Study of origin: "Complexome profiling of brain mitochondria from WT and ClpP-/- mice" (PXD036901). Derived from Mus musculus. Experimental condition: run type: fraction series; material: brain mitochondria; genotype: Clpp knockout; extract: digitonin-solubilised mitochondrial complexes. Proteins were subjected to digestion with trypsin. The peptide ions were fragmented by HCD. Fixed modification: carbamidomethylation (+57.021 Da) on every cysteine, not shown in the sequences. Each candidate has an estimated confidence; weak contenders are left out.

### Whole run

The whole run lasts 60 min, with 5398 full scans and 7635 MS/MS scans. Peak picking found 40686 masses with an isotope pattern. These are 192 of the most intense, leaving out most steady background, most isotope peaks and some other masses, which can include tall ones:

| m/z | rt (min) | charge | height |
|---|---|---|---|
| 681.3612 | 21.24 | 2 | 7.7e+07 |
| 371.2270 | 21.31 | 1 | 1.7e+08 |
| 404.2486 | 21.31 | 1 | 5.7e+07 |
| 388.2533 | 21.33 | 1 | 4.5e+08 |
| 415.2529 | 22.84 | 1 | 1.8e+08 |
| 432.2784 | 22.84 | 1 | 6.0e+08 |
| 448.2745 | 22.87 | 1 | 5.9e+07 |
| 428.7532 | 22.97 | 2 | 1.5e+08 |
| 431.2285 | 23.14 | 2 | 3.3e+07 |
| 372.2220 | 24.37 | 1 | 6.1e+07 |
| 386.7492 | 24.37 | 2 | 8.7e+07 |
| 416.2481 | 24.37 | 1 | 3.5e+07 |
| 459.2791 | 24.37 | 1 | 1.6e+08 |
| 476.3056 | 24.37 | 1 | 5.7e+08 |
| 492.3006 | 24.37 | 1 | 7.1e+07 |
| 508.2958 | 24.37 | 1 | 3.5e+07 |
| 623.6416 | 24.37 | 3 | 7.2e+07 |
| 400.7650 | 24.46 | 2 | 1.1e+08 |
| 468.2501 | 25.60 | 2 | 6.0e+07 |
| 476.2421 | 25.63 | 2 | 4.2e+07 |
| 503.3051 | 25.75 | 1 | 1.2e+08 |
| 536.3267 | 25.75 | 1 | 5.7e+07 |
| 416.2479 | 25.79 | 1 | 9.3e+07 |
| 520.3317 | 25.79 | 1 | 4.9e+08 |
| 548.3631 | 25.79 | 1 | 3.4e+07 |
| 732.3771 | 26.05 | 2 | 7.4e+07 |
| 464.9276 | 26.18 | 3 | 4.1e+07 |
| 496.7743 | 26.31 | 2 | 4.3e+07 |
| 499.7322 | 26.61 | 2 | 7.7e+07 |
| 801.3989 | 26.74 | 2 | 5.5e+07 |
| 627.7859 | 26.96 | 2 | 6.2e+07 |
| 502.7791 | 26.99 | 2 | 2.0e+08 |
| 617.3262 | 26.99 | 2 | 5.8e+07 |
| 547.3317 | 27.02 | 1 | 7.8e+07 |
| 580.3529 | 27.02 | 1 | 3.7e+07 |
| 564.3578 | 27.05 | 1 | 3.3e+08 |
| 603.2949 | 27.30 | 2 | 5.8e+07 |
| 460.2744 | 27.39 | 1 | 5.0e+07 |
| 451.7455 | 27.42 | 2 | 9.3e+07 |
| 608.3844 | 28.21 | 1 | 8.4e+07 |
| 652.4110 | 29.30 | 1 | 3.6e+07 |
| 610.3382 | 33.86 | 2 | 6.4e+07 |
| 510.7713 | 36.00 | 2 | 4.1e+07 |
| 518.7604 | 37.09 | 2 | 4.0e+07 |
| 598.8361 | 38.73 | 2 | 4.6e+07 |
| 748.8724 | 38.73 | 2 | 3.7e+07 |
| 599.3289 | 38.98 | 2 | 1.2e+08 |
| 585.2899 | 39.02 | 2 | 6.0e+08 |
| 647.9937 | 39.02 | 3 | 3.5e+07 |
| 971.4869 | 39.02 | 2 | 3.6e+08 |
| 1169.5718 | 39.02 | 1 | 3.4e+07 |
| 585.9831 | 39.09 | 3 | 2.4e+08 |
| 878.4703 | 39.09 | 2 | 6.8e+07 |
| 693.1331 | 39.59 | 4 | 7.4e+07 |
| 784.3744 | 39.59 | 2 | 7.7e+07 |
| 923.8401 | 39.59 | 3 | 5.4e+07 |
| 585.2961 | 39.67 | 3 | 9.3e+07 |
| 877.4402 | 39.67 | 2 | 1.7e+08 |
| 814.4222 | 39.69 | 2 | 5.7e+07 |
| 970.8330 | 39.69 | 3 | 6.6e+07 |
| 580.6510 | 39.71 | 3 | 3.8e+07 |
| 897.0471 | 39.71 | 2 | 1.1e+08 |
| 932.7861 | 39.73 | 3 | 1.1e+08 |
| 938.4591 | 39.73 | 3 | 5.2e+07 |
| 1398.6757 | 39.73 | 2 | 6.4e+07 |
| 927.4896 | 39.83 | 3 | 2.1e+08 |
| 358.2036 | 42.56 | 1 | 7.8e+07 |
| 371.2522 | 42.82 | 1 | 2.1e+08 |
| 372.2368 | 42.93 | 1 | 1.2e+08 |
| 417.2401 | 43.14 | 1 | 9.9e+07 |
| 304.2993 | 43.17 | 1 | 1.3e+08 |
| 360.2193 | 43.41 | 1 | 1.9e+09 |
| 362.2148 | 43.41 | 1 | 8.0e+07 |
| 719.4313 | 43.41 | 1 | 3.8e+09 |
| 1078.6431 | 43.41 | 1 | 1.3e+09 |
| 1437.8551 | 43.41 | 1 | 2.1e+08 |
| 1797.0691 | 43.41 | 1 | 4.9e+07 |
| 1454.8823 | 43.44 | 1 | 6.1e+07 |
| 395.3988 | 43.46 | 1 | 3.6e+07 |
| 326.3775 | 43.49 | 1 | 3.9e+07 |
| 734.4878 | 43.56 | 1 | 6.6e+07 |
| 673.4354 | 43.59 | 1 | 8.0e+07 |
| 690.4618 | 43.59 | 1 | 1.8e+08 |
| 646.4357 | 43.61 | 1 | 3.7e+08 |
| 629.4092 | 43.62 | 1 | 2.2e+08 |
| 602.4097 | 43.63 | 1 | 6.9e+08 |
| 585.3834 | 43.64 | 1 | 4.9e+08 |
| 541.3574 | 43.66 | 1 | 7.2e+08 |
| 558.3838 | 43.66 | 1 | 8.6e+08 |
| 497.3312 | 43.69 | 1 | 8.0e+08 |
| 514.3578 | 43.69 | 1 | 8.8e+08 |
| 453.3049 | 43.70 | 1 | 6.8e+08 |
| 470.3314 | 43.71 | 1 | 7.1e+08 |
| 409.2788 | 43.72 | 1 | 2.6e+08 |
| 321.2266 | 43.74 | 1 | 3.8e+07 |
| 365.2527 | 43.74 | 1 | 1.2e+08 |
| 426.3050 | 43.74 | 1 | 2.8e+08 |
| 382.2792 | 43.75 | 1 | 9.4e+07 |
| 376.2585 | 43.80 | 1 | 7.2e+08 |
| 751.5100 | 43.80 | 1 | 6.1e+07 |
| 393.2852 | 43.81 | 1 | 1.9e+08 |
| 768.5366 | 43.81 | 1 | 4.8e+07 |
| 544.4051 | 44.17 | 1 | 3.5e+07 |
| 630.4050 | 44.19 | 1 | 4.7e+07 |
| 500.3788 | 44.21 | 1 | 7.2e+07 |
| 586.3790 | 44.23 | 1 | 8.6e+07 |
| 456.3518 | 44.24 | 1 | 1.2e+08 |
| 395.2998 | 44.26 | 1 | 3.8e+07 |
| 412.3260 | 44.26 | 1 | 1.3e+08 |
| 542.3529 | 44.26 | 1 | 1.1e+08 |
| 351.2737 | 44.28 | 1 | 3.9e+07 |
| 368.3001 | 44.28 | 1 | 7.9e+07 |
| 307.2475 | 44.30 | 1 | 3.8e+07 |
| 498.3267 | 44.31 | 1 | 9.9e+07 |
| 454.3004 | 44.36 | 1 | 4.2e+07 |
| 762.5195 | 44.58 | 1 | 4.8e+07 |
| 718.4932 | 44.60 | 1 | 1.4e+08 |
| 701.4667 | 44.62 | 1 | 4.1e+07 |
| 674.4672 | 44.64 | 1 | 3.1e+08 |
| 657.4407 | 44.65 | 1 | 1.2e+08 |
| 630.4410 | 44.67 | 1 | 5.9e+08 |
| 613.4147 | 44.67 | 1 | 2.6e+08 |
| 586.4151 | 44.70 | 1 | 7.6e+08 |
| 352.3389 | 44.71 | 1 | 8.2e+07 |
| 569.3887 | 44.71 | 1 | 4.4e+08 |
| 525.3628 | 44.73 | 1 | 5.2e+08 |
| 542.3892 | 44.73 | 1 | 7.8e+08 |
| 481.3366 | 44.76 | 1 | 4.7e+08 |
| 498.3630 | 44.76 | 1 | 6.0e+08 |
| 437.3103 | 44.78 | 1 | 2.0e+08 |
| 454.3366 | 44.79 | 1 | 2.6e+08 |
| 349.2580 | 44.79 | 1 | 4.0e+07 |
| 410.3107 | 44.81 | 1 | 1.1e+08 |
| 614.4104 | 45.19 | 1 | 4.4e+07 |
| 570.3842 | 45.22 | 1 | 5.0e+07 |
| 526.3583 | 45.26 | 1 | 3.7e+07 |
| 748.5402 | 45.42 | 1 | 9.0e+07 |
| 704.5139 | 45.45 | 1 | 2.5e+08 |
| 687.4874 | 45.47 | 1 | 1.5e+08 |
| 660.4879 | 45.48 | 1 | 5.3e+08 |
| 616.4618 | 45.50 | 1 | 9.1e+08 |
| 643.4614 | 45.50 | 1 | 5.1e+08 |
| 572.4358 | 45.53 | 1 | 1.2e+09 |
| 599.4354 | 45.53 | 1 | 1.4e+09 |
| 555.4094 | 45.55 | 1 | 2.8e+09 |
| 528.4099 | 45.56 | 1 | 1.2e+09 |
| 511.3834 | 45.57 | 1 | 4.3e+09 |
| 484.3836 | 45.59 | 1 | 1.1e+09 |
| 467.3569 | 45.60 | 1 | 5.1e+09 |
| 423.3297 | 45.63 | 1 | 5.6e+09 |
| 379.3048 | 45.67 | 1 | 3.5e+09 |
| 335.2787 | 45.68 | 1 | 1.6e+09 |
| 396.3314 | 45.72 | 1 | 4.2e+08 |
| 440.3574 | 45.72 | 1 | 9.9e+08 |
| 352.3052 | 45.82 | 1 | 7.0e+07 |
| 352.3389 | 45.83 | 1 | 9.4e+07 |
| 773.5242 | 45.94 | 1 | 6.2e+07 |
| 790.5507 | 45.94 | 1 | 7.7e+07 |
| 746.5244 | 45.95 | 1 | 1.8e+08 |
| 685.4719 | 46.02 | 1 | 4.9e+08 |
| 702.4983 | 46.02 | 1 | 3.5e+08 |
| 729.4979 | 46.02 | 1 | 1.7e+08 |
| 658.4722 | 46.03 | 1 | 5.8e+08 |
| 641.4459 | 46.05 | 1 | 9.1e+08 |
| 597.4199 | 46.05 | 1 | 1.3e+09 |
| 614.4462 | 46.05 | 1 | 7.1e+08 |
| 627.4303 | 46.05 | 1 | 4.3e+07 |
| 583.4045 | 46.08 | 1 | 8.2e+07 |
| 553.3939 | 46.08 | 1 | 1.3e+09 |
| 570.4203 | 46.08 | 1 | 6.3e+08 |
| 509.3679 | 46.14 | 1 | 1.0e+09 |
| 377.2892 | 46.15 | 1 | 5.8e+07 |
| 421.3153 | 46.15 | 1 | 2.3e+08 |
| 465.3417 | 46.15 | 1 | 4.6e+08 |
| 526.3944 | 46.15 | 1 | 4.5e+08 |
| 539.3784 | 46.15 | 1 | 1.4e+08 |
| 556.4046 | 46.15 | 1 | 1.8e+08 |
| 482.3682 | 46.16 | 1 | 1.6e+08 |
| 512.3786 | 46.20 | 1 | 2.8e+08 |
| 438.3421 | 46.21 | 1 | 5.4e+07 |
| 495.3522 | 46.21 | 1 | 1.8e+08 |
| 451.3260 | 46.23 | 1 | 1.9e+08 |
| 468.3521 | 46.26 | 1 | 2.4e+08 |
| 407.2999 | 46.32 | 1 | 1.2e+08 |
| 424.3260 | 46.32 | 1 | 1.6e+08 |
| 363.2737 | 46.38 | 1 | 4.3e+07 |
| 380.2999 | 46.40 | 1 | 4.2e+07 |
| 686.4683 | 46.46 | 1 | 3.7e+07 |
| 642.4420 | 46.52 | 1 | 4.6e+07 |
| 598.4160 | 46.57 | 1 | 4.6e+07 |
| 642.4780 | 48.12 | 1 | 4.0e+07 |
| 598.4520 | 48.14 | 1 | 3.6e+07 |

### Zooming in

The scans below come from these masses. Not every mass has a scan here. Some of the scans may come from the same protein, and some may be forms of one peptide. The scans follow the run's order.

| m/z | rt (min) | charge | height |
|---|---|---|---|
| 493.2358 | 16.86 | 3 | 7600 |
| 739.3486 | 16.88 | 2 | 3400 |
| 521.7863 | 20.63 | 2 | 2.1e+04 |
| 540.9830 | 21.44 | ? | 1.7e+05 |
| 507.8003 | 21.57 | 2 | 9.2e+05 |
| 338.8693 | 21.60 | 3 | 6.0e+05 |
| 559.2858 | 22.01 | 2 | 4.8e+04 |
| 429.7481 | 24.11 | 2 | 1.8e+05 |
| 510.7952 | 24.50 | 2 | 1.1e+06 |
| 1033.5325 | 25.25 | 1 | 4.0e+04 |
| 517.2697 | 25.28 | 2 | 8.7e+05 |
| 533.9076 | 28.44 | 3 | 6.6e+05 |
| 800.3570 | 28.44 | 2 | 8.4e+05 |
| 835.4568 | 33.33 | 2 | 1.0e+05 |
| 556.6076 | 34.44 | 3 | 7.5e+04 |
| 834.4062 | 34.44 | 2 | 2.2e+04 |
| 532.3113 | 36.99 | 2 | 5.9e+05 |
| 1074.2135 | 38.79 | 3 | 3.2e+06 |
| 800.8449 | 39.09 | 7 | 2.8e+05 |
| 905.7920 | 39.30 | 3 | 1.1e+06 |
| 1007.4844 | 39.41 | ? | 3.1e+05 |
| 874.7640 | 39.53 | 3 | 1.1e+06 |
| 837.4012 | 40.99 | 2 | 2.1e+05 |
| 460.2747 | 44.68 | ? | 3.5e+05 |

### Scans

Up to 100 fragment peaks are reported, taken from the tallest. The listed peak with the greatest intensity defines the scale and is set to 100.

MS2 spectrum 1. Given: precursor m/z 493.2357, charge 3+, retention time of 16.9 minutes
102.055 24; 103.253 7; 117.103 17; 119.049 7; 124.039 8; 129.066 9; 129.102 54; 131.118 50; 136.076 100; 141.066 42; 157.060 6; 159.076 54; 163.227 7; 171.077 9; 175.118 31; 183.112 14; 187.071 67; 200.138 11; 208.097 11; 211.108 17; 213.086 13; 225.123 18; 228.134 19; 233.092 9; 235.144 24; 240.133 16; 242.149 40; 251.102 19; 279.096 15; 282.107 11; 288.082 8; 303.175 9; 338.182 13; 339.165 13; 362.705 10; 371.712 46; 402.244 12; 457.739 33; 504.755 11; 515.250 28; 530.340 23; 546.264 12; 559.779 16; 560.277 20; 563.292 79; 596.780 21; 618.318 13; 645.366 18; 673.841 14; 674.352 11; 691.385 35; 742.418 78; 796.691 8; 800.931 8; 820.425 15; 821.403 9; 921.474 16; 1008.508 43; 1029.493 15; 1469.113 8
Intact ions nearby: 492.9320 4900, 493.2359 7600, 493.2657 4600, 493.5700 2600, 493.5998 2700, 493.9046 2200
Top hit: GEVYDGDPDKVQR 99%
What each peak is:
* 175.118 = y(1)
* 303.175 = y(2)
* 402.244 = y(3)
* 530.340 = y(4)
* 645.366 = y(5)
* 742.418 = y(6)
* 371.712 = y(6)^2
* 457.739 = y(8)^2
* 1029.493 = y(9)
* 515.250 = y(9)^2
* 596.780 = y(10)^2
* 187.071 = b(2)
* 362.705 = y(6)-H2O^2
* 159.076 = a(2)
* 288.082 = DGD internal
* 102.055 = imm(E)
* 136.076 = imm(Y)

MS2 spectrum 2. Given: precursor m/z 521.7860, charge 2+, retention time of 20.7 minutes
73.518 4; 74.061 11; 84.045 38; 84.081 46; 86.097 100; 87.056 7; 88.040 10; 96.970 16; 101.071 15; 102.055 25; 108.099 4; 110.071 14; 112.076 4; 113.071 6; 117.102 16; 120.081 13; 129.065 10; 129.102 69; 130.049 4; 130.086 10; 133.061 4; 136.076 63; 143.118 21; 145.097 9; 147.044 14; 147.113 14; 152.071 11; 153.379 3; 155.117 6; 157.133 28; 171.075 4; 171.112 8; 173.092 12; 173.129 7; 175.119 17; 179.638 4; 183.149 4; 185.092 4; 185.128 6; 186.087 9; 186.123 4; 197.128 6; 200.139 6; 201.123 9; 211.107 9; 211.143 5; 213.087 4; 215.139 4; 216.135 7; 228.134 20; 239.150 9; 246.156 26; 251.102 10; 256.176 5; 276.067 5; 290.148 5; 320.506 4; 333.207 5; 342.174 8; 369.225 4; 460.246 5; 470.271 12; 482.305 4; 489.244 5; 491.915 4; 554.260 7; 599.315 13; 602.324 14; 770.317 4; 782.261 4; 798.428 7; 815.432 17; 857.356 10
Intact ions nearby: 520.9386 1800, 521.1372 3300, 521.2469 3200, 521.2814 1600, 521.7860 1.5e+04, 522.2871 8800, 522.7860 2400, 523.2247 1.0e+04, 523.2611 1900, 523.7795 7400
Top hit: VQNVLQDAR 99%
What each peak is:
* 175.119 = y(1)
* 246.156 = y(2)
* 489.244 = y(4)
* 602.324 = y(5)
* 815.432 = y(7)
* 228.134 = b(2)
* 342.174 = b(3)
* 211.107 = b(2)-NH3
* 200.139 = a(2)
* 84.045 = imm(Q-NH3)
* 86.097 = imm(L/I)
* 87.056 = imm(N)
* 88.040 = imm(D)
* 101.071 = imm(Q)

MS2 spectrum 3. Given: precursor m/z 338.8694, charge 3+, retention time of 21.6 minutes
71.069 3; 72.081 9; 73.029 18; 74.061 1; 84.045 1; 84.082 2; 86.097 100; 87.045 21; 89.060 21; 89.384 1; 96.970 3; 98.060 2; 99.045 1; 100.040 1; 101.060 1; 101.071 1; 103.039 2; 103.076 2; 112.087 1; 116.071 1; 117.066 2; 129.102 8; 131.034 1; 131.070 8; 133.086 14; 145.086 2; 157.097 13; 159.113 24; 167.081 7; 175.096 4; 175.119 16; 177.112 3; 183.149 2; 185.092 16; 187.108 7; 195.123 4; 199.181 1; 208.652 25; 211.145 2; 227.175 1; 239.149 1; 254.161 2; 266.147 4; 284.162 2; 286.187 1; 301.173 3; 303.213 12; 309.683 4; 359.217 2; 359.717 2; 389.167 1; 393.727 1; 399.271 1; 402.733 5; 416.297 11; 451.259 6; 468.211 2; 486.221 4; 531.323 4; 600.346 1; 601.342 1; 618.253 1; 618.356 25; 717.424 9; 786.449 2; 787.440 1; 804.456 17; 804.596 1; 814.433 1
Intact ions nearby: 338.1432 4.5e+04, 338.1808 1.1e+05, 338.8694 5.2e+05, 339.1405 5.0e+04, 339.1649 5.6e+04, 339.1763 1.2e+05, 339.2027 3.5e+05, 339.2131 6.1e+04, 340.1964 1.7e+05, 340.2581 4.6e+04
Top hit: IPSVSDLKR 99%
What each peak is:
* 175.119 = y(1)
* 303.213 = y(2)
* 416.297 = y(3)
* 208.652 = y(3)^2
* 531.323 = y(4)
* 618.356 = y(5)
* 309.683 = y(5)^2
* 717.424 = y(6)
* 359.217 = y(6)^2
* 804.456 = y(7)
* 402.733 = y(7)^2
* 451.259 = y(8)^2
* 301.173 = y(8)^3
* 211.145 = b(2)
* 286.187 = y(2)-NH3
* 399.271 = y(3)-NH3
* 600.346 = y(5)-H2O
* 786.449 = y(7)-H2O
* 787.440 = y(7)-NH3
* 393.727 = y(7)-H2O^2
* 183.149 = a(2)
* 157.097 = PS-CO internal
* 159.113 = SV-CO internal
* 167.081 = PS-H2O internal
* 185.092 = PS internal
* 187.108 = SV internal
* 284.162 = PSV internal
* 389.167 = SVSD internal
* 486.221 = PSVSD internal
* 72.081 = imm(V)
* 84.082 = imm(K-NH3)
* 86.097 = imm(L/I)
* 112.087 = imm(R-NH3)

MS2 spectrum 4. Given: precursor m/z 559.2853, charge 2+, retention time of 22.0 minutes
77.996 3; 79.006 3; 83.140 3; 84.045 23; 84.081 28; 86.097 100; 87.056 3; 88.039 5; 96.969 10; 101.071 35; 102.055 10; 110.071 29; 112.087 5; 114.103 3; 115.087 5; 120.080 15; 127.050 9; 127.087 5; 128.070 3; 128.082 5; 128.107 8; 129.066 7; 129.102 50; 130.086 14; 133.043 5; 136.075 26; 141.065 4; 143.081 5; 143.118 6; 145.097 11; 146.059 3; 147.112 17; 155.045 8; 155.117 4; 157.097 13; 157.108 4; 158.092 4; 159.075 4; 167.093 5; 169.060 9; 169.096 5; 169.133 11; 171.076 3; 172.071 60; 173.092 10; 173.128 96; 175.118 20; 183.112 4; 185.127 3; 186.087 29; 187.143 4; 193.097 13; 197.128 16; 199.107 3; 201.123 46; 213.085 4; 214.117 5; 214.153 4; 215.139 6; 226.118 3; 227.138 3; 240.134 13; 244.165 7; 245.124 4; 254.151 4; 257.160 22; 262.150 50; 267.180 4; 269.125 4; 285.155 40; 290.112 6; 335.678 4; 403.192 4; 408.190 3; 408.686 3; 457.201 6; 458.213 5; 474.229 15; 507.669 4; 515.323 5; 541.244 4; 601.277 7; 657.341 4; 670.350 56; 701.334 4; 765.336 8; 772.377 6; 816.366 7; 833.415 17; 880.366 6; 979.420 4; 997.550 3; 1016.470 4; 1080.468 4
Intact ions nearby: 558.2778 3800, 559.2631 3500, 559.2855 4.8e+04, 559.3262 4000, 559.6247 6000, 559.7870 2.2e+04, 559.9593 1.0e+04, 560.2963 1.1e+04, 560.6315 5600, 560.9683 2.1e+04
Top hit: GNIYPVPDSR 99%
What each peak is:
* 175.118 = y(1)
* 262.150 = y(2)
* 474.229 = y(4)
* 670.350 = y(6)
* 335.678 = y(6)^2
* 833.415 = y(7)
* 172.071 = b(2)
* 285.155 = b(3)
* 157.108 = y(1)-H2O
* 158.092 = y(1)-NH3
* 245.124 = y(2)-NH3
* 457.201 = y(4)-NH3
* 155.045 = b(2)-NH3
* 257.160 = a(3)
* 86.097 = imm(L/I)
* 87.056 = imm(N)
* 88.039 = imm(D)
* 112.087 = imm(R-NH3)
* 136.075 = imm(Y)

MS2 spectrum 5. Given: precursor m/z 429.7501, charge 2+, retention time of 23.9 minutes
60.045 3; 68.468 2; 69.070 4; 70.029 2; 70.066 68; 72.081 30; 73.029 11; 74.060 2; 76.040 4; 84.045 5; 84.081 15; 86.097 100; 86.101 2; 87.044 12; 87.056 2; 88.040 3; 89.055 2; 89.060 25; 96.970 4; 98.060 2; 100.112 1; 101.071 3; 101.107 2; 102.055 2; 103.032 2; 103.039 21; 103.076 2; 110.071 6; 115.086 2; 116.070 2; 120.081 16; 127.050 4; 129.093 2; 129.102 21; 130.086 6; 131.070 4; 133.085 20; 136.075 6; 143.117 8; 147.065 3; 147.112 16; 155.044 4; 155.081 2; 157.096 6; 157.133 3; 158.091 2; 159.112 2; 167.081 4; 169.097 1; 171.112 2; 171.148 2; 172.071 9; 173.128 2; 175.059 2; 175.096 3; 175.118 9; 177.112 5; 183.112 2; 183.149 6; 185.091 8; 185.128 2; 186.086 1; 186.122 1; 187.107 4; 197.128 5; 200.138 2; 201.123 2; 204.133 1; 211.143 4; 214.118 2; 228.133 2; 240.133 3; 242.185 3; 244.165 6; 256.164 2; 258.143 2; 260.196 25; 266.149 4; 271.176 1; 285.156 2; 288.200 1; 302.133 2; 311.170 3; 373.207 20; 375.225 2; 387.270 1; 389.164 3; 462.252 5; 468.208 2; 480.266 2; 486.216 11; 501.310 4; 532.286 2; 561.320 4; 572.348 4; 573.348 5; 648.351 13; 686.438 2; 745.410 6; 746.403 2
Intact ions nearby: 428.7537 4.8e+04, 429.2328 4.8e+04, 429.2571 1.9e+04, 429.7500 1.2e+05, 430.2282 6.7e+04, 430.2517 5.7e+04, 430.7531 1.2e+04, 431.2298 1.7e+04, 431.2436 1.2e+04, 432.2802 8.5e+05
Compared with scan 3, the neutral mass is about 156.10 Da lighter. The peaks in common include that scan's b(2). Shifted by that mass: that scan's y(2) to 147.112 (y(1) here), y(3) to 260.196 (y(2) here), y(4) to 375.225 (y(3) here), y(5) to 462.252 (y(4) here), y(6) to 561.320 (y(5) here).
Top hit: IPSVSDLK 99%
What each peak is:
* 147.112 = y(1)
* 260.196 = y(2)
* 375.225 = y(3)
* 462.252 = y(4)
* 561.320 = y(5)
* 648.351 = y(6)
* 745.410 = y(7)
* 373.207 = y(7)^2
* 211.143 = b(2)
* 129.102 = y(1)-H2O
* 130.086 = y(1)-NH3
* 242.185 = y(2)-H2O
* 183.149 = a(2)
* 157.096 = PS-CO internal
* 159.112 = SV-CO internal
* 167.081 = PS-H2O internal
* 169.097 = SV-H2O internal
* 185.091 = PS internal
* 187.107 = SV internal
* 302.133 = VSD internal
* 389.164 = SVSD internal
* 486.216 = PSVSD internal
* 60.045 = imm(S)
* 70.066 = imm(P)
* 72.081 = imm(V)
* 84.081 = imm(K-NH3)
* 86.097 = imm(L/I)
* 88.040 = imm(D)
* 101.107 = imm(K)
Further peaks fit a co-eluting peptide: GNLANVIR (2+), giving b(2) 172.071, y(1) 175.118, b(3) 285.156, y(2) 288.200, y(3) 387.270, y(4) 501.310, y(5) 572.348

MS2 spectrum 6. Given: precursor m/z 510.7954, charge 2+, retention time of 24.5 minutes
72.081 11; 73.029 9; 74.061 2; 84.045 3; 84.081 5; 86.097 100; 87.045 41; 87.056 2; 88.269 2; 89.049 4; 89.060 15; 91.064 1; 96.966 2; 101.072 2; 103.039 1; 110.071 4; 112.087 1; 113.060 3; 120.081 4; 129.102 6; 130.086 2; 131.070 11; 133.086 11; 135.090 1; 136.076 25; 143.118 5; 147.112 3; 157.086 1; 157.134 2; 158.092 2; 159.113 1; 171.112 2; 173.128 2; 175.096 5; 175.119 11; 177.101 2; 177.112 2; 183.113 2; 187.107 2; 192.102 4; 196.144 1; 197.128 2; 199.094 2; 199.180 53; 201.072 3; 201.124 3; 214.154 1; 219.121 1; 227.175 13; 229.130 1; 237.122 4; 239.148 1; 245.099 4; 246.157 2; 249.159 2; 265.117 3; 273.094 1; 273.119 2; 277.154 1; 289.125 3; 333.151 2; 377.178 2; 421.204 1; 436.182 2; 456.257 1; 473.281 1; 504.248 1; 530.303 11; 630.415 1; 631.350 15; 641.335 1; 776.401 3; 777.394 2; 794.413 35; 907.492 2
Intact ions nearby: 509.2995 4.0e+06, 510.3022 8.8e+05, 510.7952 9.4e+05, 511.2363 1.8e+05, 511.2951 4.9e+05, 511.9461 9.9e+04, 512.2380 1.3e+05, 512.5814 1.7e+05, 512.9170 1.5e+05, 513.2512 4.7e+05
Top hit: LIYTGNLAR 99%
What each peak is:
* 175.119 = y(1)
* 246.157 = y(2)
* 473.281 = y(4)
* 530.303 = y(5)
* 631.350 = y(6)
* 794.413 = y(7)
* 907.492 = y(8)
* 227.175 = b(2)
* 158.092 = y(1)-NH3
* 229.130 = y(2)-NH3
* 456.257 = y(4)-NH3
* 776.401 = y(7)-H2O
* 777.394 = y(7)-NH3
* 199.180 = a(2)
* 237.122 = YT-CO internal
* 249.159 = IY-CO internal
* 265.117 = YT internal
* 273.119 = TGN internal
* 277.154 = IY internal
* 436.182 = YTGN internal
* 74.061 = imm(T)
* 86.097 = imm(L/I)
* 87.056 = imm(N)
* 112.087 = imm(R-NH3)
* 136.076 = imm(Y)

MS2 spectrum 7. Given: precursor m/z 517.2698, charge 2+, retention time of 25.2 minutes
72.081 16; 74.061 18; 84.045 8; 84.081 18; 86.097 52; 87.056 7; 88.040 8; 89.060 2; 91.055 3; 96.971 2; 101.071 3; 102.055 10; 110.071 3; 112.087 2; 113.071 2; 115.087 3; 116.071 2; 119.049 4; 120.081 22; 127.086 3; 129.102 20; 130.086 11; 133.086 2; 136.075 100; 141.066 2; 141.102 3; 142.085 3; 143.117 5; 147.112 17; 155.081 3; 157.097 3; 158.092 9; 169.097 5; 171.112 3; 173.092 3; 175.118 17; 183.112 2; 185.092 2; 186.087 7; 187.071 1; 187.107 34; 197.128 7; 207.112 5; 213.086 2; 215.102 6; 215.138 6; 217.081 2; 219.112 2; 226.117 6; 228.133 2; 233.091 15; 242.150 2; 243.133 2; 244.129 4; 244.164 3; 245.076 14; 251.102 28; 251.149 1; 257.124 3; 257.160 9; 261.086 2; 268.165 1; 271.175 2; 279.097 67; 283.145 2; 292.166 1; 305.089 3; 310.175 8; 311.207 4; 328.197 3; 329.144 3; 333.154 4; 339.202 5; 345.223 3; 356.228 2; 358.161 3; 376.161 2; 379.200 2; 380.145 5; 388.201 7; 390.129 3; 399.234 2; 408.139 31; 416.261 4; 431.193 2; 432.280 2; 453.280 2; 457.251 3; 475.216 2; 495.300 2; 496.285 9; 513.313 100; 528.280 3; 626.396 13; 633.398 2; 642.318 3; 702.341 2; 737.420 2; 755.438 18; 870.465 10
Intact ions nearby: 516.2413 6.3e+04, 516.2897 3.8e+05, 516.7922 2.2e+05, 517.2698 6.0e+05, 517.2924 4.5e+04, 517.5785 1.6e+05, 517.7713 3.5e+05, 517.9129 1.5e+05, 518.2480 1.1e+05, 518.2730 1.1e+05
Top hit: YDEIPAGLR 99%
What each peak is:
* 175.118 = y(1)
* 345.223 = y(3)
* 416.261 = y(4)
* 513.313 = y(5)
* 257.160 = y(5)^2
* 626.396 = y(6)
* 755.438 = y(7)
* 870.465 = y(8)
* 279.097 = b(2)
* 408.139 = b(3)
* 158.092 = y(1)-NH3
* 271.175 = y(2)-NH3
* 328.197 = y(3)-NH3
* 399.234 = y(4)-NH3
* 496.285 = y(5)-NH3
* 261.086 = b(2)-H2O
* 390.129 = b(3)-H2O
* 251.102 = a(2)
* 380.145 = a(3)
* 141.102 = PA-CO internal
* 143.117 = GL-CO internal
* 169.097 = PA internal
* 171.112 = GL internal
* 215.138 = EI-CO internal
* 217.081 = DE-CO internal
* 226.117 = PAG internal
* 242.150 = AGL internal
* 243.133 = EI internal
* 245.076 = DE internal
* 339.202 = IPAG internal
* 358.161 = DEI internal
* 84.045 = imm(E-H2O)
* 86.097 = imm(L/I)
* 88.040 = imm(D)
* 102.055 = imm(E)
* 112.087 = imm(R-NH3)
* 136.075 = imm(Y)

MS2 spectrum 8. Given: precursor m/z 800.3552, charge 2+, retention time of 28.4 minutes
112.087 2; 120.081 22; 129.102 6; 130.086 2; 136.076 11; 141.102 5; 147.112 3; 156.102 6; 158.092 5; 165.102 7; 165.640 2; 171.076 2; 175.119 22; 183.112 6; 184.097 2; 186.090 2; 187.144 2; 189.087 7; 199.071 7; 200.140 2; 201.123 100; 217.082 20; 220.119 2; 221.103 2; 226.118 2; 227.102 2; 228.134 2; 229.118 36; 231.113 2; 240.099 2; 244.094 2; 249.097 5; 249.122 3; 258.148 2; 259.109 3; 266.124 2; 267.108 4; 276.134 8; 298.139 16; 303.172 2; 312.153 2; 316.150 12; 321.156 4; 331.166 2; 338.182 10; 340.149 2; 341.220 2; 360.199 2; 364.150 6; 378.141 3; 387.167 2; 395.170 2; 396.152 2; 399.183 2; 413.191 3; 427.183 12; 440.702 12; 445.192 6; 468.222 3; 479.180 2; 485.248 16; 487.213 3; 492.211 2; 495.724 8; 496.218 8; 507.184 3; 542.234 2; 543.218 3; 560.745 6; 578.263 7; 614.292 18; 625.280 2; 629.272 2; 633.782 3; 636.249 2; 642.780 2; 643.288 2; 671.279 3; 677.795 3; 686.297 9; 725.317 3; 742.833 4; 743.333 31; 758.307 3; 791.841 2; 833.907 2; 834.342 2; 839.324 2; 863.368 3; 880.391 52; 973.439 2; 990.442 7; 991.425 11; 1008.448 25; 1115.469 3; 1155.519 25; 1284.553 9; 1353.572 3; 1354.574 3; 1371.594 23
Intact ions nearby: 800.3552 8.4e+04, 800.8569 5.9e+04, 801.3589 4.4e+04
Top hit: DISEFQHEEFYR 99%
What each peak is:
* 175.119 = y(1)
* 338.182 = y(2)
* 485.248 = y(3)
* 614.292 = y(4)
* 743.333 = y(5)
* 880.391 = y(6)
* 440.702 = y(6)^2
* 1008.448 = y(7)
* 1155.519 = y(8)
* 578.263 = y(8)^2
* 1284.553 = y(9)
* 642.780 = y(9)^2
* 1371.594 = y(10)
* 686.297 = y(10)^2
* 742.833 = y(11)^2
* 229.118 = b(2)
* 316.150 = b(3)
* 445.192 = b(4)
* 1115.469 = b(9)
* 158.092 = y(1)-NH3
* 321.156 = y(2)-NH3
* 468.222 = y(3)-NH3
* 725.317 = y(5)-H2O
* 863.368 = y(6)-NH3
* 990.442 = y(7)-H2O
* 991.425 = y(7)-NH3
* 495.724 = y(7)-H2O^2
* 496.218 = y(7)-NH3^2
* 633.782 = y(9)-H2O^2
* 1353.572 = y(10)-H2O
* 1354.574 = y(10)-NH3
* 677.795 = y(10)-NH3^2
* 298.139 = b(3)-H2O
* 427.183 = b(4)-H2O
* 201.123 = a(2)
* 791.841 = prec-NH3^2
* 189.087 = SE-CO internal
* 199.071 = SE-H2O internal
* 217.082 = SE internal
* 249.097 = HE-H2O internal
* 266.124 = QH internal
* 267.108 = HE internal
* 276.134 = FQ internal
* 364.150 = SEF internal
* 378.141 = HEE-H2O internal
* 395.170 = QHE internal
* 396.152 = HEE internal
* 413.191 = FQH internal
* 492.211 = SEFQ internal
* 542.234 = EFQH internal
* 543.218 = HEEF internal
* 112.087 = imm(R-NH3)
* 120.081 = imm(F)
* 136.076 = imm(Y)

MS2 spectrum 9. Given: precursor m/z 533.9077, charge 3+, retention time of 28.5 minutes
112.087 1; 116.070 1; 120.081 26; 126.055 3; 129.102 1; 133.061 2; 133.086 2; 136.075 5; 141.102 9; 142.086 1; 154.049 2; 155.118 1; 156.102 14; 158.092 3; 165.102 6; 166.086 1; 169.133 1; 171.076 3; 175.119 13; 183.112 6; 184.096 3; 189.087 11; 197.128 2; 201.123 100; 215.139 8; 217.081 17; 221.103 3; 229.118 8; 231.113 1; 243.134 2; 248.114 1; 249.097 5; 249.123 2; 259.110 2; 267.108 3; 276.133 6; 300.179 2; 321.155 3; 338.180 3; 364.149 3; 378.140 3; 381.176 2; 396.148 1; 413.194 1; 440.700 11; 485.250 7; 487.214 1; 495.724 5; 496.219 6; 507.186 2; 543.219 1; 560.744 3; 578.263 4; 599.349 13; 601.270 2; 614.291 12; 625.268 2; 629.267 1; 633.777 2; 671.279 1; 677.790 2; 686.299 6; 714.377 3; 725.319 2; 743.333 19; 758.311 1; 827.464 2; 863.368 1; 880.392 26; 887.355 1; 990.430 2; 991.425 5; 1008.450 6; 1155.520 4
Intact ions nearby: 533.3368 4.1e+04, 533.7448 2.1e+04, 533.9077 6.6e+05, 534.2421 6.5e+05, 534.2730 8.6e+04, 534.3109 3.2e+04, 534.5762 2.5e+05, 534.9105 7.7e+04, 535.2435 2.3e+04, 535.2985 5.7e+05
Same neutral mass as scan 8, in a different charge state and at about the same time. Shared peaks include scan 8's y(4), y(5), y(6), y(6)^2, y(7), y(8), y(8)^2 and y(10)^2.
Top hit: DISEFQHEEFYR 99%
What each peak is:
* 175.119 = y(1)
* 338.180 = y(2)
* 485.250 = y(3)
* 614.291 = y(4)
* 743.333 = y(5)
* 880.392 = y(6)
* 440.700 = y(6)^2
* 1008.450 = y(7)
* 1155.520 = y(8)
* 578.263 = y(8)^2
* 686.299 = y(10)^2
* 229.118 = b(2)
* 158.092 = y(1)-NH3
* 321.155 = y(2)-NH3
* 725.319 = y(5)-H2O
* 863.368 = y(6)-NH3
* 991.425 = y(7)-NH3
* 495.724 = y(7)-H2O^2
* 496.219 = y(7)-NH3^2
* 633.777 = y(9)-H2O^2
* 677.790 = y(10)-NH3^2
* 201.123 = a(2)
* 189.087 = SE-CO internal
* 217.081 = SE internal
* 249.097 = HE-H2O internal
* 267.108 = HE internal
* 276.133 = FQ internal
* 364.149 = SEF internal
* 378.140 = HEE-H2O internal
* 396.148 = HEE internal
* 413.194 = FQH internal
* 543.219 = HEEF internal
* 112.087 = imm(R-NH3)
* 120.081 = imm(F)
* 136.075 = imm(Y)

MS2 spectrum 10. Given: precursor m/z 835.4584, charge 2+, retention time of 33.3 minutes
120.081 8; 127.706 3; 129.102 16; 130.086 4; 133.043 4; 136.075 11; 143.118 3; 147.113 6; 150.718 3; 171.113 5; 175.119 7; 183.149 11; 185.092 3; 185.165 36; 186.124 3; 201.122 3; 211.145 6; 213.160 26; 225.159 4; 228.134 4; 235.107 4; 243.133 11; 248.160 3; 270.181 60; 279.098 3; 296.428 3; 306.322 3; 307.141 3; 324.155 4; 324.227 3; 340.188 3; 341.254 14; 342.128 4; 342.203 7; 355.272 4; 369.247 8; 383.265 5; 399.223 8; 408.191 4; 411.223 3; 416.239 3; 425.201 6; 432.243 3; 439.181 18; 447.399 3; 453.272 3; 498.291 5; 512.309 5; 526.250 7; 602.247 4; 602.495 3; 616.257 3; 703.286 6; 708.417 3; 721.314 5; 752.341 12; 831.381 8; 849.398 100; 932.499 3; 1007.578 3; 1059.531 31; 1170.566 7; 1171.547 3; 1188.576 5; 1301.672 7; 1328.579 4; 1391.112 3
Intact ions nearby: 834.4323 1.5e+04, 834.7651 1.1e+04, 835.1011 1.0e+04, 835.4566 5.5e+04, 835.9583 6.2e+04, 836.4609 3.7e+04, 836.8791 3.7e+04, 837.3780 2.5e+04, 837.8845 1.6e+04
Top hit: VIGVLEPLPPEDYTK 99%
What each peak is:
* 147.113 = y(1)
* 248.160 = y(2)
* 411.223 = y(3)
* 526.250 = y(4)
* 752.341 = y(6)
* 849.398 = y(7)
* 425.201 = y(7)^2
* 1059.531 = y(9)
* 1188.576 = y(10)
* 213.160 = b(2)
* 270.181 = b(3)
* 369.247 = b(4)
* 129.102 = y(1)-H2O
* 130.086 = y(1)-NH3
* 831.381 = y(7)-H2O
* 1170.566 = y(10)-H2O
* 1171.547 = y(10)-NH3
* 185.165 = a(2)
* 341.254 = a(4)
* 143.118 = IG-CO internal
* 171.113 = IG internal
* 183.149 = PL-CO internal
* 211.145 = PL internal
* 243.133 = LE internal
* 279.098 = DY internal
* 324.155 = PPE internal
* 340.188 = LEP internal
* 342.128 = PED internal
* 342.203 = VLE internal
* 383.265 = IGVL internal
* 399.223 = GVLE internal
* 439.181 = PPED internal
* 453.272 = LEPL internal
* 602.247 = PPEDY internal
* 136.075 = imm(Y)

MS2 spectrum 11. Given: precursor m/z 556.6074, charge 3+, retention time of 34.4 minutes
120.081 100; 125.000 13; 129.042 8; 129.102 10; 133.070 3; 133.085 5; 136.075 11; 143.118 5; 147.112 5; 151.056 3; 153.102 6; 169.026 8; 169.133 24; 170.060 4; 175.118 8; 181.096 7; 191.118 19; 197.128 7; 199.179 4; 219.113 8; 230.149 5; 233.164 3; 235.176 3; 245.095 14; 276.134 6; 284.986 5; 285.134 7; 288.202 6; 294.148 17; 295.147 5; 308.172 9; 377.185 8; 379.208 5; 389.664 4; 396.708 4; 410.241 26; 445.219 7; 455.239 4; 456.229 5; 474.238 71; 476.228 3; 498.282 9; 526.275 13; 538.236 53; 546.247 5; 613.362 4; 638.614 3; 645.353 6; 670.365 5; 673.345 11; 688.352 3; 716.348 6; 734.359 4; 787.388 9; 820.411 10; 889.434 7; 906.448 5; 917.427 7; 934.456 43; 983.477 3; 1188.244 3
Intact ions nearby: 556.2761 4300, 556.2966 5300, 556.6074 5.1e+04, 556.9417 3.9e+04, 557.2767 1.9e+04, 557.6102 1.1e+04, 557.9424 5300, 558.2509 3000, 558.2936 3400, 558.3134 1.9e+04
Top hit: FAGLHFFNPVPM(ox)M(ox)K 99%
What each peak is:
* 147.112 = y(1)
* 294.148 = y(2)
* 538.236 = y(4)
* 734.359 = y(6)
* 219.113 = b(2)
* 276.134 = b(3)
* 526.275 = b(5)
* 673.345 = b(6)
* 820.411 = b(7)
* 934.456 = b(8)
* 129.102 = y(1)-H2O
* 230.149 = y(2)-CH4SO
* 377.185 = y(3)-CH4SO
* 474.238 = y(4)-CH4SO
* 917.427 = b(8)-NH3
* 191.118 = a(2)
* 498.282 = a(5)
* 645.353 = a(6)
* 169.133 = PV-CO internal
* 197.128 = PV internal
* 245.095 = PM(ox) internal
* 285.134 = HF internal
* 308.172 = GLH internal
* 379.208 = AGLH internal
* 455.239 = GLHF internal
* 546.247 = HFFN internal
* 120.081 = imm(F)

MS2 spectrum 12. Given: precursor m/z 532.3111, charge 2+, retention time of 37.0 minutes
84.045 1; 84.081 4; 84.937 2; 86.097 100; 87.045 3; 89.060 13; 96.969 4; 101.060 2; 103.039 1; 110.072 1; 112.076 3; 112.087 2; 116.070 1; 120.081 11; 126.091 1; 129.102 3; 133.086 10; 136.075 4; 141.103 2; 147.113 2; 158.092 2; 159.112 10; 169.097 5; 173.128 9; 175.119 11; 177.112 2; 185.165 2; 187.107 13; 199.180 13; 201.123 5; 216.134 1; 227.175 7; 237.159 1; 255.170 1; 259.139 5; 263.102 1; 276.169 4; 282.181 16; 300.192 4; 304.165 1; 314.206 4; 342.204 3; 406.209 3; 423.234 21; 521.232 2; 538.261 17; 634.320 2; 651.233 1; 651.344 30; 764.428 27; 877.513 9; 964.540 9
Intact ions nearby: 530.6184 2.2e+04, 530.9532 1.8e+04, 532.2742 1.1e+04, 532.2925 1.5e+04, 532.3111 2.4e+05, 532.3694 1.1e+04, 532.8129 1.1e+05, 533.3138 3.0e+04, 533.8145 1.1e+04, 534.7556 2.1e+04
Top hit: VSILLDFTR 99%
What each peak is:
* 175.119 = y(1)
* 276.169 = y(2)
* 423.234 = y(3)
* 538.261 = y(4)
* 651.344 = y(5)
* 764.428 = y(6)
* 877.513 = y(7)
* 964.540 = y(8)
* 187.107 = b(2)
* 300.192 = b(3)
* 158.092 = y(1)-NH3
* 259.139 = y(2)-NH3
* 406.209 = y(3)-NH3
* 521.232 = y(4)-NH3
* 634.320 = y(5)-NH3
* 169.097 = b(2)-H2O
* 282.181 = b(3)-H2O
* 159.112 = a(2)
* 173.128 = SI-CO internal
* 199.180 = IL-CO internal
* 201.123 = SI internal
* 227.175 = IL internal
* 263.102 = DF internal
* 314.206 = SIL internal
* 342.204 = LLD internal
* 86.097 = imm(L/I)
* 112.087 = imm(R-NH3)
* 120.081 = imm(F)

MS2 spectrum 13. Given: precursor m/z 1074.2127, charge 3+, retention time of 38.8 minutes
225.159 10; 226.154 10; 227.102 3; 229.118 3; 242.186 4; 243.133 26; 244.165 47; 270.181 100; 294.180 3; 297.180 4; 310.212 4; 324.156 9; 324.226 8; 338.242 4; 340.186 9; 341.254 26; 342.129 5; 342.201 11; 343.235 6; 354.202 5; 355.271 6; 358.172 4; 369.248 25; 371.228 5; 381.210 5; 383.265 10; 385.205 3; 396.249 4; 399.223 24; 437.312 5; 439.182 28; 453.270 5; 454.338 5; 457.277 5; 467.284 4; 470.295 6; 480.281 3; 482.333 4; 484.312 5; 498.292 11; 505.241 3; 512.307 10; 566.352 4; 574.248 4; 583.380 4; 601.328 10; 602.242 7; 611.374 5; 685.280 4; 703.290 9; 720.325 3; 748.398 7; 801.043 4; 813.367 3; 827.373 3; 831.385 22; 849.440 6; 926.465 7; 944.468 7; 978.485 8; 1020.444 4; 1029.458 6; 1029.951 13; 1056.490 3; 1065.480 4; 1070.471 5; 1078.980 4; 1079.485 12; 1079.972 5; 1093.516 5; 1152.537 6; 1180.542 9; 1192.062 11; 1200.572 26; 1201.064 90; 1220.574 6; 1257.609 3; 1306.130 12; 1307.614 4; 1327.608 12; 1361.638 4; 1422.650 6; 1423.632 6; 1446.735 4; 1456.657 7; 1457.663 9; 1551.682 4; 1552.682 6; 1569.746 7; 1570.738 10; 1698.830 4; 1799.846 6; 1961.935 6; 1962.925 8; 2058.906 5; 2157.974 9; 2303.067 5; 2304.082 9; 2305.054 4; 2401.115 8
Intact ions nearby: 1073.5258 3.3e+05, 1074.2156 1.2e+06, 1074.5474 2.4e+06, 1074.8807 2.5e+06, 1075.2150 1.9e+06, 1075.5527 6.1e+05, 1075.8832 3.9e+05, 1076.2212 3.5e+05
Relative to scan 10, this peptide measures about 1550.71 Da heavier. The peaks in common include that scan's b(3) and b(4). Shifted by that mass, divided by the ion's charge: scan 10's y(3) to 1961.935 (y(17) here), y(6) to 2303.067 (y(20) here), y(7)^2 to 1200.572 (y(21)^2 here).
Top hit: VIGVLEPLPPEDYTKLEFSDETFGSNVPK 99%
What each peak is:
* 244.165 = y(2)
* 343.235 = y(3)
* 457.277 = y(4)
* 601.328 = y(6)
* 748.398 = y(7)
* 849.440 = y(8)
* 978.485 = y(9)
* 1093.516 = y(10)
* 1180.542 = y(11)
* 1327.608 = y(12)
* 1456.657 = y(13)
* 1569.746 = y(14)
* 1961.935 = y(17)
* 2303.067 = y(20)
* 1200.572 = y(21)^2
* 270.181 = b(3)
* 369.248 = b(4)
* 482.333 = b(5)
* 611.374 = b(6)
* 226.154 = y(2)-H2O
* 720.325 = y(13)-NH3^2
* 1192.062 = y(21)-NH3^2
* 1361.638 = y(24)-NH3^2
* 242.186 = a(3)
* 341.254 = a(4)
* 454.338 = a(5)
* 583.380 = a(6)
* 324.156 = PPE internal
* 340.186 = LEP internal
* 342.129 = PED internal
* 342.201 = VLE internal
* 358.172 = GSNV internal
* 371.228 = KLE internal
* 383.265 = IGVL internal
* 399.223 = GVLE internal
* 439.182 = PPED internal
* 453.270 = LEPL internal
* 602.242 = PPEDY internal
* 703.290 = PPEDYT internal
* 1457.663 = y(13) isotope
* 1570.738 = y(14) isotope
* 1962.925 = y(17) isotope
* 2304.082 = y(20) isotope

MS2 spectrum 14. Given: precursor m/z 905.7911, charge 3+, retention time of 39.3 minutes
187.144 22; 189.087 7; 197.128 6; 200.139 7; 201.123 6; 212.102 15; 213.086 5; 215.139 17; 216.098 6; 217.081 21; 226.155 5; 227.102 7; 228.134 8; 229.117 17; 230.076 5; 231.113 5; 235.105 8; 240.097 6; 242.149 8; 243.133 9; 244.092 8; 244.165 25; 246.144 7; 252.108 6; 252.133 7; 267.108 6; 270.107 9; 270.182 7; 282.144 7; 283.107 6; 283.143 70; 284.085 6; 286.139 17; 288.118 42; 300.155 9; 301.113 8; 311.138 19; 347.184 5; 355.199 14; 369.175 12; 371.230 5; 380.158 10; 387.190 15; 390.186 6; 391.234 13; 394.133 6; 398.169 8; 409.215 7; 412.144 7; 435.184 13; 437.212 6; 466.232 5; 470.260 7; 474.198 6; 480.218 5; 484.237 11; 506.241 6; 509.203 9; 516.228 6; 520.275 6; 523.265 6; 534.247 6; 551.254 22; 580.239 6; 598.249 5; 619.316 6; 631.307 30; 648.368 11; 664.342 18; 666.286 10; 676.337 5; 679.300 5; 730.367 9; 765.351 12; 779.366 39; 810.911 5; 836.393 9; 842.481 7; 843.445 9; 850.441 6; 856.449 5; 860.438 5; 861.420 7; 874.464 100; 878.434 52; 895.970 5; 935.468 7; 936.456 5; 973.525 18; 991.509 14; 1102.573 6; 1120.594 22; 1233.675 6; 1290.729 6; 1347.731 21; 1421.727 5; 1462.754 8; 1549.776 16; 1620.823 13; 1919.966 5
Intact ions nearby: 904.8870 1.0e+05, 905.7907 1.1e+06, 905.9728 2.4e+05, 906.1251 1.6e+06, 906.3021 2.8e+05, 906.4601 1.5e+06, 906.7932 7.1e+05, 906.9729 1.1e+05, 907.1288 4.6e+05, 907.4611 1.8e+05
Top hit: YFSEAVVEGLASDGGLFVPEKEFPK 99%
What each peak is:
* 244.165 = y(2)
* 391.234 = y(3)
* 520.275 = y(4)
* 648.368 = y(5)
* 874.464 = y(7)
* 973.525 = y(8)
* 1120.594 = y(9)
* 1233.675 = y(10)
* 1290.729 = y(11)
* 1347.731 = y(12)
* 1462.754 = y(13)
* 1549.776 = y(14)
* 1620.823 = y(15)
* 810.911 = y(15)^2
* 895.970 = y(17)^2
* 1919.966 = y(18)
* 311.138 = b(2)
* 398.169 = b(3)
* 598.249 = b(5)
* 226.155 = y(2)-H2O
* 252.133 = y(4)-NH3^2
* 856.449 = y(7)-H2O
* 1102.573 = y(9)-H2O
* 380.158 = b(3)-H2O
* 509.203 = b(4)-H2O
* 580.239 = b(5)-H2O
* 679.300 = b(6)-H2O
* 283.143 = a(2)
* 228.134 = GGL internal
* 230.076 = DGG internal
* 242.149 = GLA internal
* 270.107 = SEA-H2O internal
* 270.182 = AVV internal
* 282.144 = EAV-H2O internal
* 286.139 = VEG internal
* 288.118 = SEA internal
* 300.155 = EAV internal
* 355.199 = PEK internal
* 435.184 = FSEA internal
* 484.237 = PEKE internal
* 631.307 = PEKEF internal

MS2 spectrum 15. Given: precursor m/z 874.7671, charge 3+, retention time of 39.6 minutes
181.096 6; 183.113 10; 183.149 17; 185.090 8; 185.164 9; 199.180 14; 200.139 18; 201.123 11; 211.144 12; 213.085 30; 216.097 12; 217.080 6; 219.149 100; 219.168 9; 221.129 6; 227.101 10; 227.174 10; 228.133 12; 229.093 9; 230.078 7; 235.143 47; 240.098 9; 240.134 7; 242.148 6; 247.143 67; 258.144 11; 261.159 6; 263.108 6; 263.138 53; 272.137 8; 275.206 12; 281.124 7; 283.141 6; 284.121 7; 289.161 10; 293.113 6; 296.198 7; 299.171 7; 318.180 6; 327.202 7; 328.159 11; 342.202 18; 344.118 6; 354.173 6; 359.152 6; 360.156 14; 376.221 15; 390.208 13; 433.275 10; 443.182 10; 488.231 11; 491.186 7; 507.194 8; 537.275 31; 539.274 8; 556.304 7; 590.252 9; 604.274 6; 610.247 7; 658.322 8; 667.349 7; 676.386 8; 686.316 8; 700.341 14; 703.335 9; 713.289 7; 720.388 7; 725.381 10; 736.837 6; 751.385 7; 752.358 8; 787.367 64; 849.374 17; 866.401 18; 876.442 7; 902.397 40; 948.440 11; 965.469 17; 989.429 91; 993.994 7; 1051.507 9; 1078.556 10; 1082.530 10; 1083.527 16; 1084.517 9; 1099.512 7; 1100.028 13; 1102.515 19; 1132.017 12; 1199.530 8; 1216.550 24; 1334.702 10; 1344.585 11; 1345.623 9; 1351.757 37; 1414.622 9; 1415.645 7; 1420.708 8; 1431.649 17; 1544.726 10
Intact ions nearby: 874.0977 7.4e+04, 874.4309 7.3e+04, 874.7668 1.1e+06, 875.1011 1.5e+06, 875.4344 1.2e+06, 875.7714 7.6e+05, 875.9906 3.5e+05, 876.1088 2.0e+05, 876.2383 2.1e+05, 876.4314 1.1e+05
Top hit: VYLFDNNVILSGANLSDSYFTNR 99%
What each peak is:
* 289.161 = y(2)
* 390.208 = y(3)
* 537.275 = y(4)
* 700.341 = y(5)
* 787.367 = y(6)
* 902.397 = y(7)
* 989.429 = y(8)
* 1102.515 = y(9)
* 1216.550 = y(10)
* 1431.649 = y(13)
* 1544.726 = y(14)
* 263.138 = b(2)
* 376.221 = b(3)
* 752.358 = b(6)
* 866.401 = b(7)
* 965.469 = b(8)
* 1078.556 = b(9)
* 272.137 = y(2)-NH3
* 1199.530 = y(10)-NH3
* 1414.622 = y(13)-NH3
* 849.374 = b(7)-NH3
* 948.440 = b(8)-NH3
* 235.143 = a(2)
* 216.097 = SGA internal
* 240.134 = LSG-H2O internal
* 258.144 = LSG internal
* 299.171 = ANL internal
* 327.202 = NVI internal
* 328.159 = NNV internal
* 344.118 = DNN internal
* 491.186 = FDNN internal

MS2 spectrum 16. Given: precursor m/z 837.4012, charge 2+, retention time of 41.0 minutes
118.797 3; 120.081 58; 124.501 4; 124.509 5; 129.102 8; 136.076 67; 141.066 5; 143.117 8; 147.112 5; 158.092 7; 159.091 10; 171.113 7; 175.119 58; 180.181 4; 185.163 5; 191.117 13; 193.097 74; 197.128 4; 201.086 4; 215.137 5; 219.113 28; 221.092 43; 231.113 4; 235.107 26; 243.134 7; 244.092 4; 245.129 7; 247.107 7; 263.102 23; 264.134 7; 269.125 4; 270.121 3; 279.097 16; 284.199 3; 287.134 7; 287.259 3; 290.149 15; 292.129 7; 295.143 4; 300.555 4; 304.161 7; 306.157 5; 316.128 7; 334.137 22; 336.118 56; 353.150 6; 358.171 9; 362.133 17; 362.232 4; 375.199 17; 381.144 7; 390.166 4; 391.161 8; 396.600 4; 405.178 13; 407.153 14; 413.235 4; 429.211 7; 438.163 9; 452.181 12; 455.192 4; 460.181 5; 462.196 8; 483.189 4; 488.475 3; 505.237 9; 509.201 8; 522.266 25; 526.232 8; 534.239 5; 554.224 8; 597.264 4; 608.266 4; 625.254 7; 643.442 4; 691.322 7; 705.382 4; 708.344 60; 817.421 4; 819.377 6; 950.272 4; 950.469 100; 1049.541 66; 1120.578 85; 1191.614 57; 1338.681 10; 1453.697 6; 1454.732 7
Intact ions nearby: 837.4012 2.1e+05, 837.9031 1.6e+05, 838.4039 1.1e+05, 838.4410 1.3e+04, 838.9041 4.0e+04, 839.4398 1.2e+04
Top hit: GYDFAAVLEWFAER 99%
What each peak is:
* 175.119 = y(1)
* 304.161 = y(2)
* 375.199 = y(3)
* 522.266 = y(4)
* 708.344 = y(5)
* 950.469 = y(7)
* 1049.541 = y(8)
* 1120.578 = y(9)
* 1191.614 = y(10)
* 1338.681 = y(11)
* 1453.697 = y(12)
* 221.092 = b(2)
* 336.118 = b(3)
* 483.189 = b(4)
* 554.224 = b(5)
* 158.092 = y(1)-NH3
* 287.134 = y(2)-NH3
* 358.171 = y(3)-NH3
* 505.237 = y(4)-NH3
* 691.322 = y(5)-NH3
* 819.377 = y(6)-H2O
* 193.097 = a(2)
* 455.192 = a(4)
* 526.232 = a(5)
* 143.117 = AV-CO internal
* 171.113 = AV internal
* 191.117 = FA-CO internal
* 201.086 = AE internal
* 215.137 = LE-CO internal
* 219.113 = FA internal
* 235.107 = DF-CO internal
* 243.134 = LE internal
* 263.102 = DF internal
* 279.097 = YD internal
* 284.199 = AVL internal
* 290.149 = FAA internal
* 316.128 = EW internal
* 334.137 = DFA internal
* 405.178 = DFAA internal
* 429.211 = LEW internal
* 120.081 = imm(F)
* 136.076 = imm(Y)
* 159.091 = imm(W)

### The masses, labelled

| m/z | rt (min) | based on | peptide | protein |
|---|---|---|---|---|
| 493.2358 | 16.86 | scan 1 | GEVYDGDPDKVQR | Timm44 |
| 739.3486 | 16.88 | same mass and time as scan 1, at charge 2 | GEVYDGDPDKVQR | Timm44 |
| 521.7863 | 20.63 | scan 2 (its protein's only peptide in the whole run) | VQNVLQDAR | Slc25a53 (rests on one peptide) |
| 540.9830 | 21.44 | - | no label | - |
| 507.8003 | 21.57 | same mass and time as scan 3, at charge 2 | IPSVSDLKR | Gfm1 |
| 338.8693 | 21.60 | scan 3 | IPSVSDLKR | Gfm1 |
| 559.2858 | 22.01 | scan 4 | GNIYPVPDSR | L2hgdh |
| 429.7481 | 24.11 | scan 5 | IPSVSDLK | Gfm1 |
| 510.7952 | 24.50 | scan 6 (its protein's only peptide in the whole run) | LIYTGNLAR | Tmem70 (rests on one peptide) |
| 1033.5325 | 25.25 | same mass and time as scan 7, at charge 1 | YDEIPAGLR | Gfm1 |
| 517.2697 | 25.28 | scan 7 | YDEIPAGLR | Gfm1 |
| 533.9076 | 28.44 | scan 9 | DISEFQHEEFYR | Trap1 |
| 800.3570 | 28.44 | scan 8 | DISEFQHEEFYR | Trap1 |
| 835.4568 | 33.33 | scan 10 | VIGVLEPLPPEDYTK | Gfm1 |
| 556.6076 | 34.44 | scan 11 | FAGLHFFNPVPM(ox)M(ox)K | Hadh |
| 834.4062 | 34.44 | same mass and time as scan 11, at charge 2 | FAGLHFFNPVPM(ox)M(ox)K | Hadh |
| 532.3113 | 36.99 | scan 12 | VSILLDFTR | Pgs1 |
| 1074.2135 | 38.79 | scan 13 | VIGVLEPLPPEDYTKLEFSDETFGSNVPK | Gfm1 |
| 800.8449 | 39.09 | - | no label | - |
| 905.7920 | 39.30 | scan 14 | YFSEAVVEGLASDGGLFVPEKEFPK | Thnsl1 |
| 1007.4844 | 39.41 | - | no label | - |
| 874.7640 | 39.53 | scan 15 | VYLFDNNVILSGANLSDSYFTNR | Pgs1 |
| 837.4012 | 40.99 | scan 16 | GYDFAAVLEWFAER | Ehd3 (or a close relative) |
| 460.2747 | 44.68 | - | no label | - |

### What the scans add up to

- Scans 3, 5, 7, 10 and 13: 5 peptides of Elongation factor G, mitochondrial (Gfm1, Q8K0D5). These scans cover residues 236-244, 274-282 and 552-580 of its 751 residues.
- Scans 12 and 15: 2 peptides of CDP-diacylglycerol--glycerol-3-phosphate 3-phosphatidyltransferase, mitochondrial (Pgs1, Q8BHF7). These scans cover residues 156-164 and 220-242 of its 553 residues.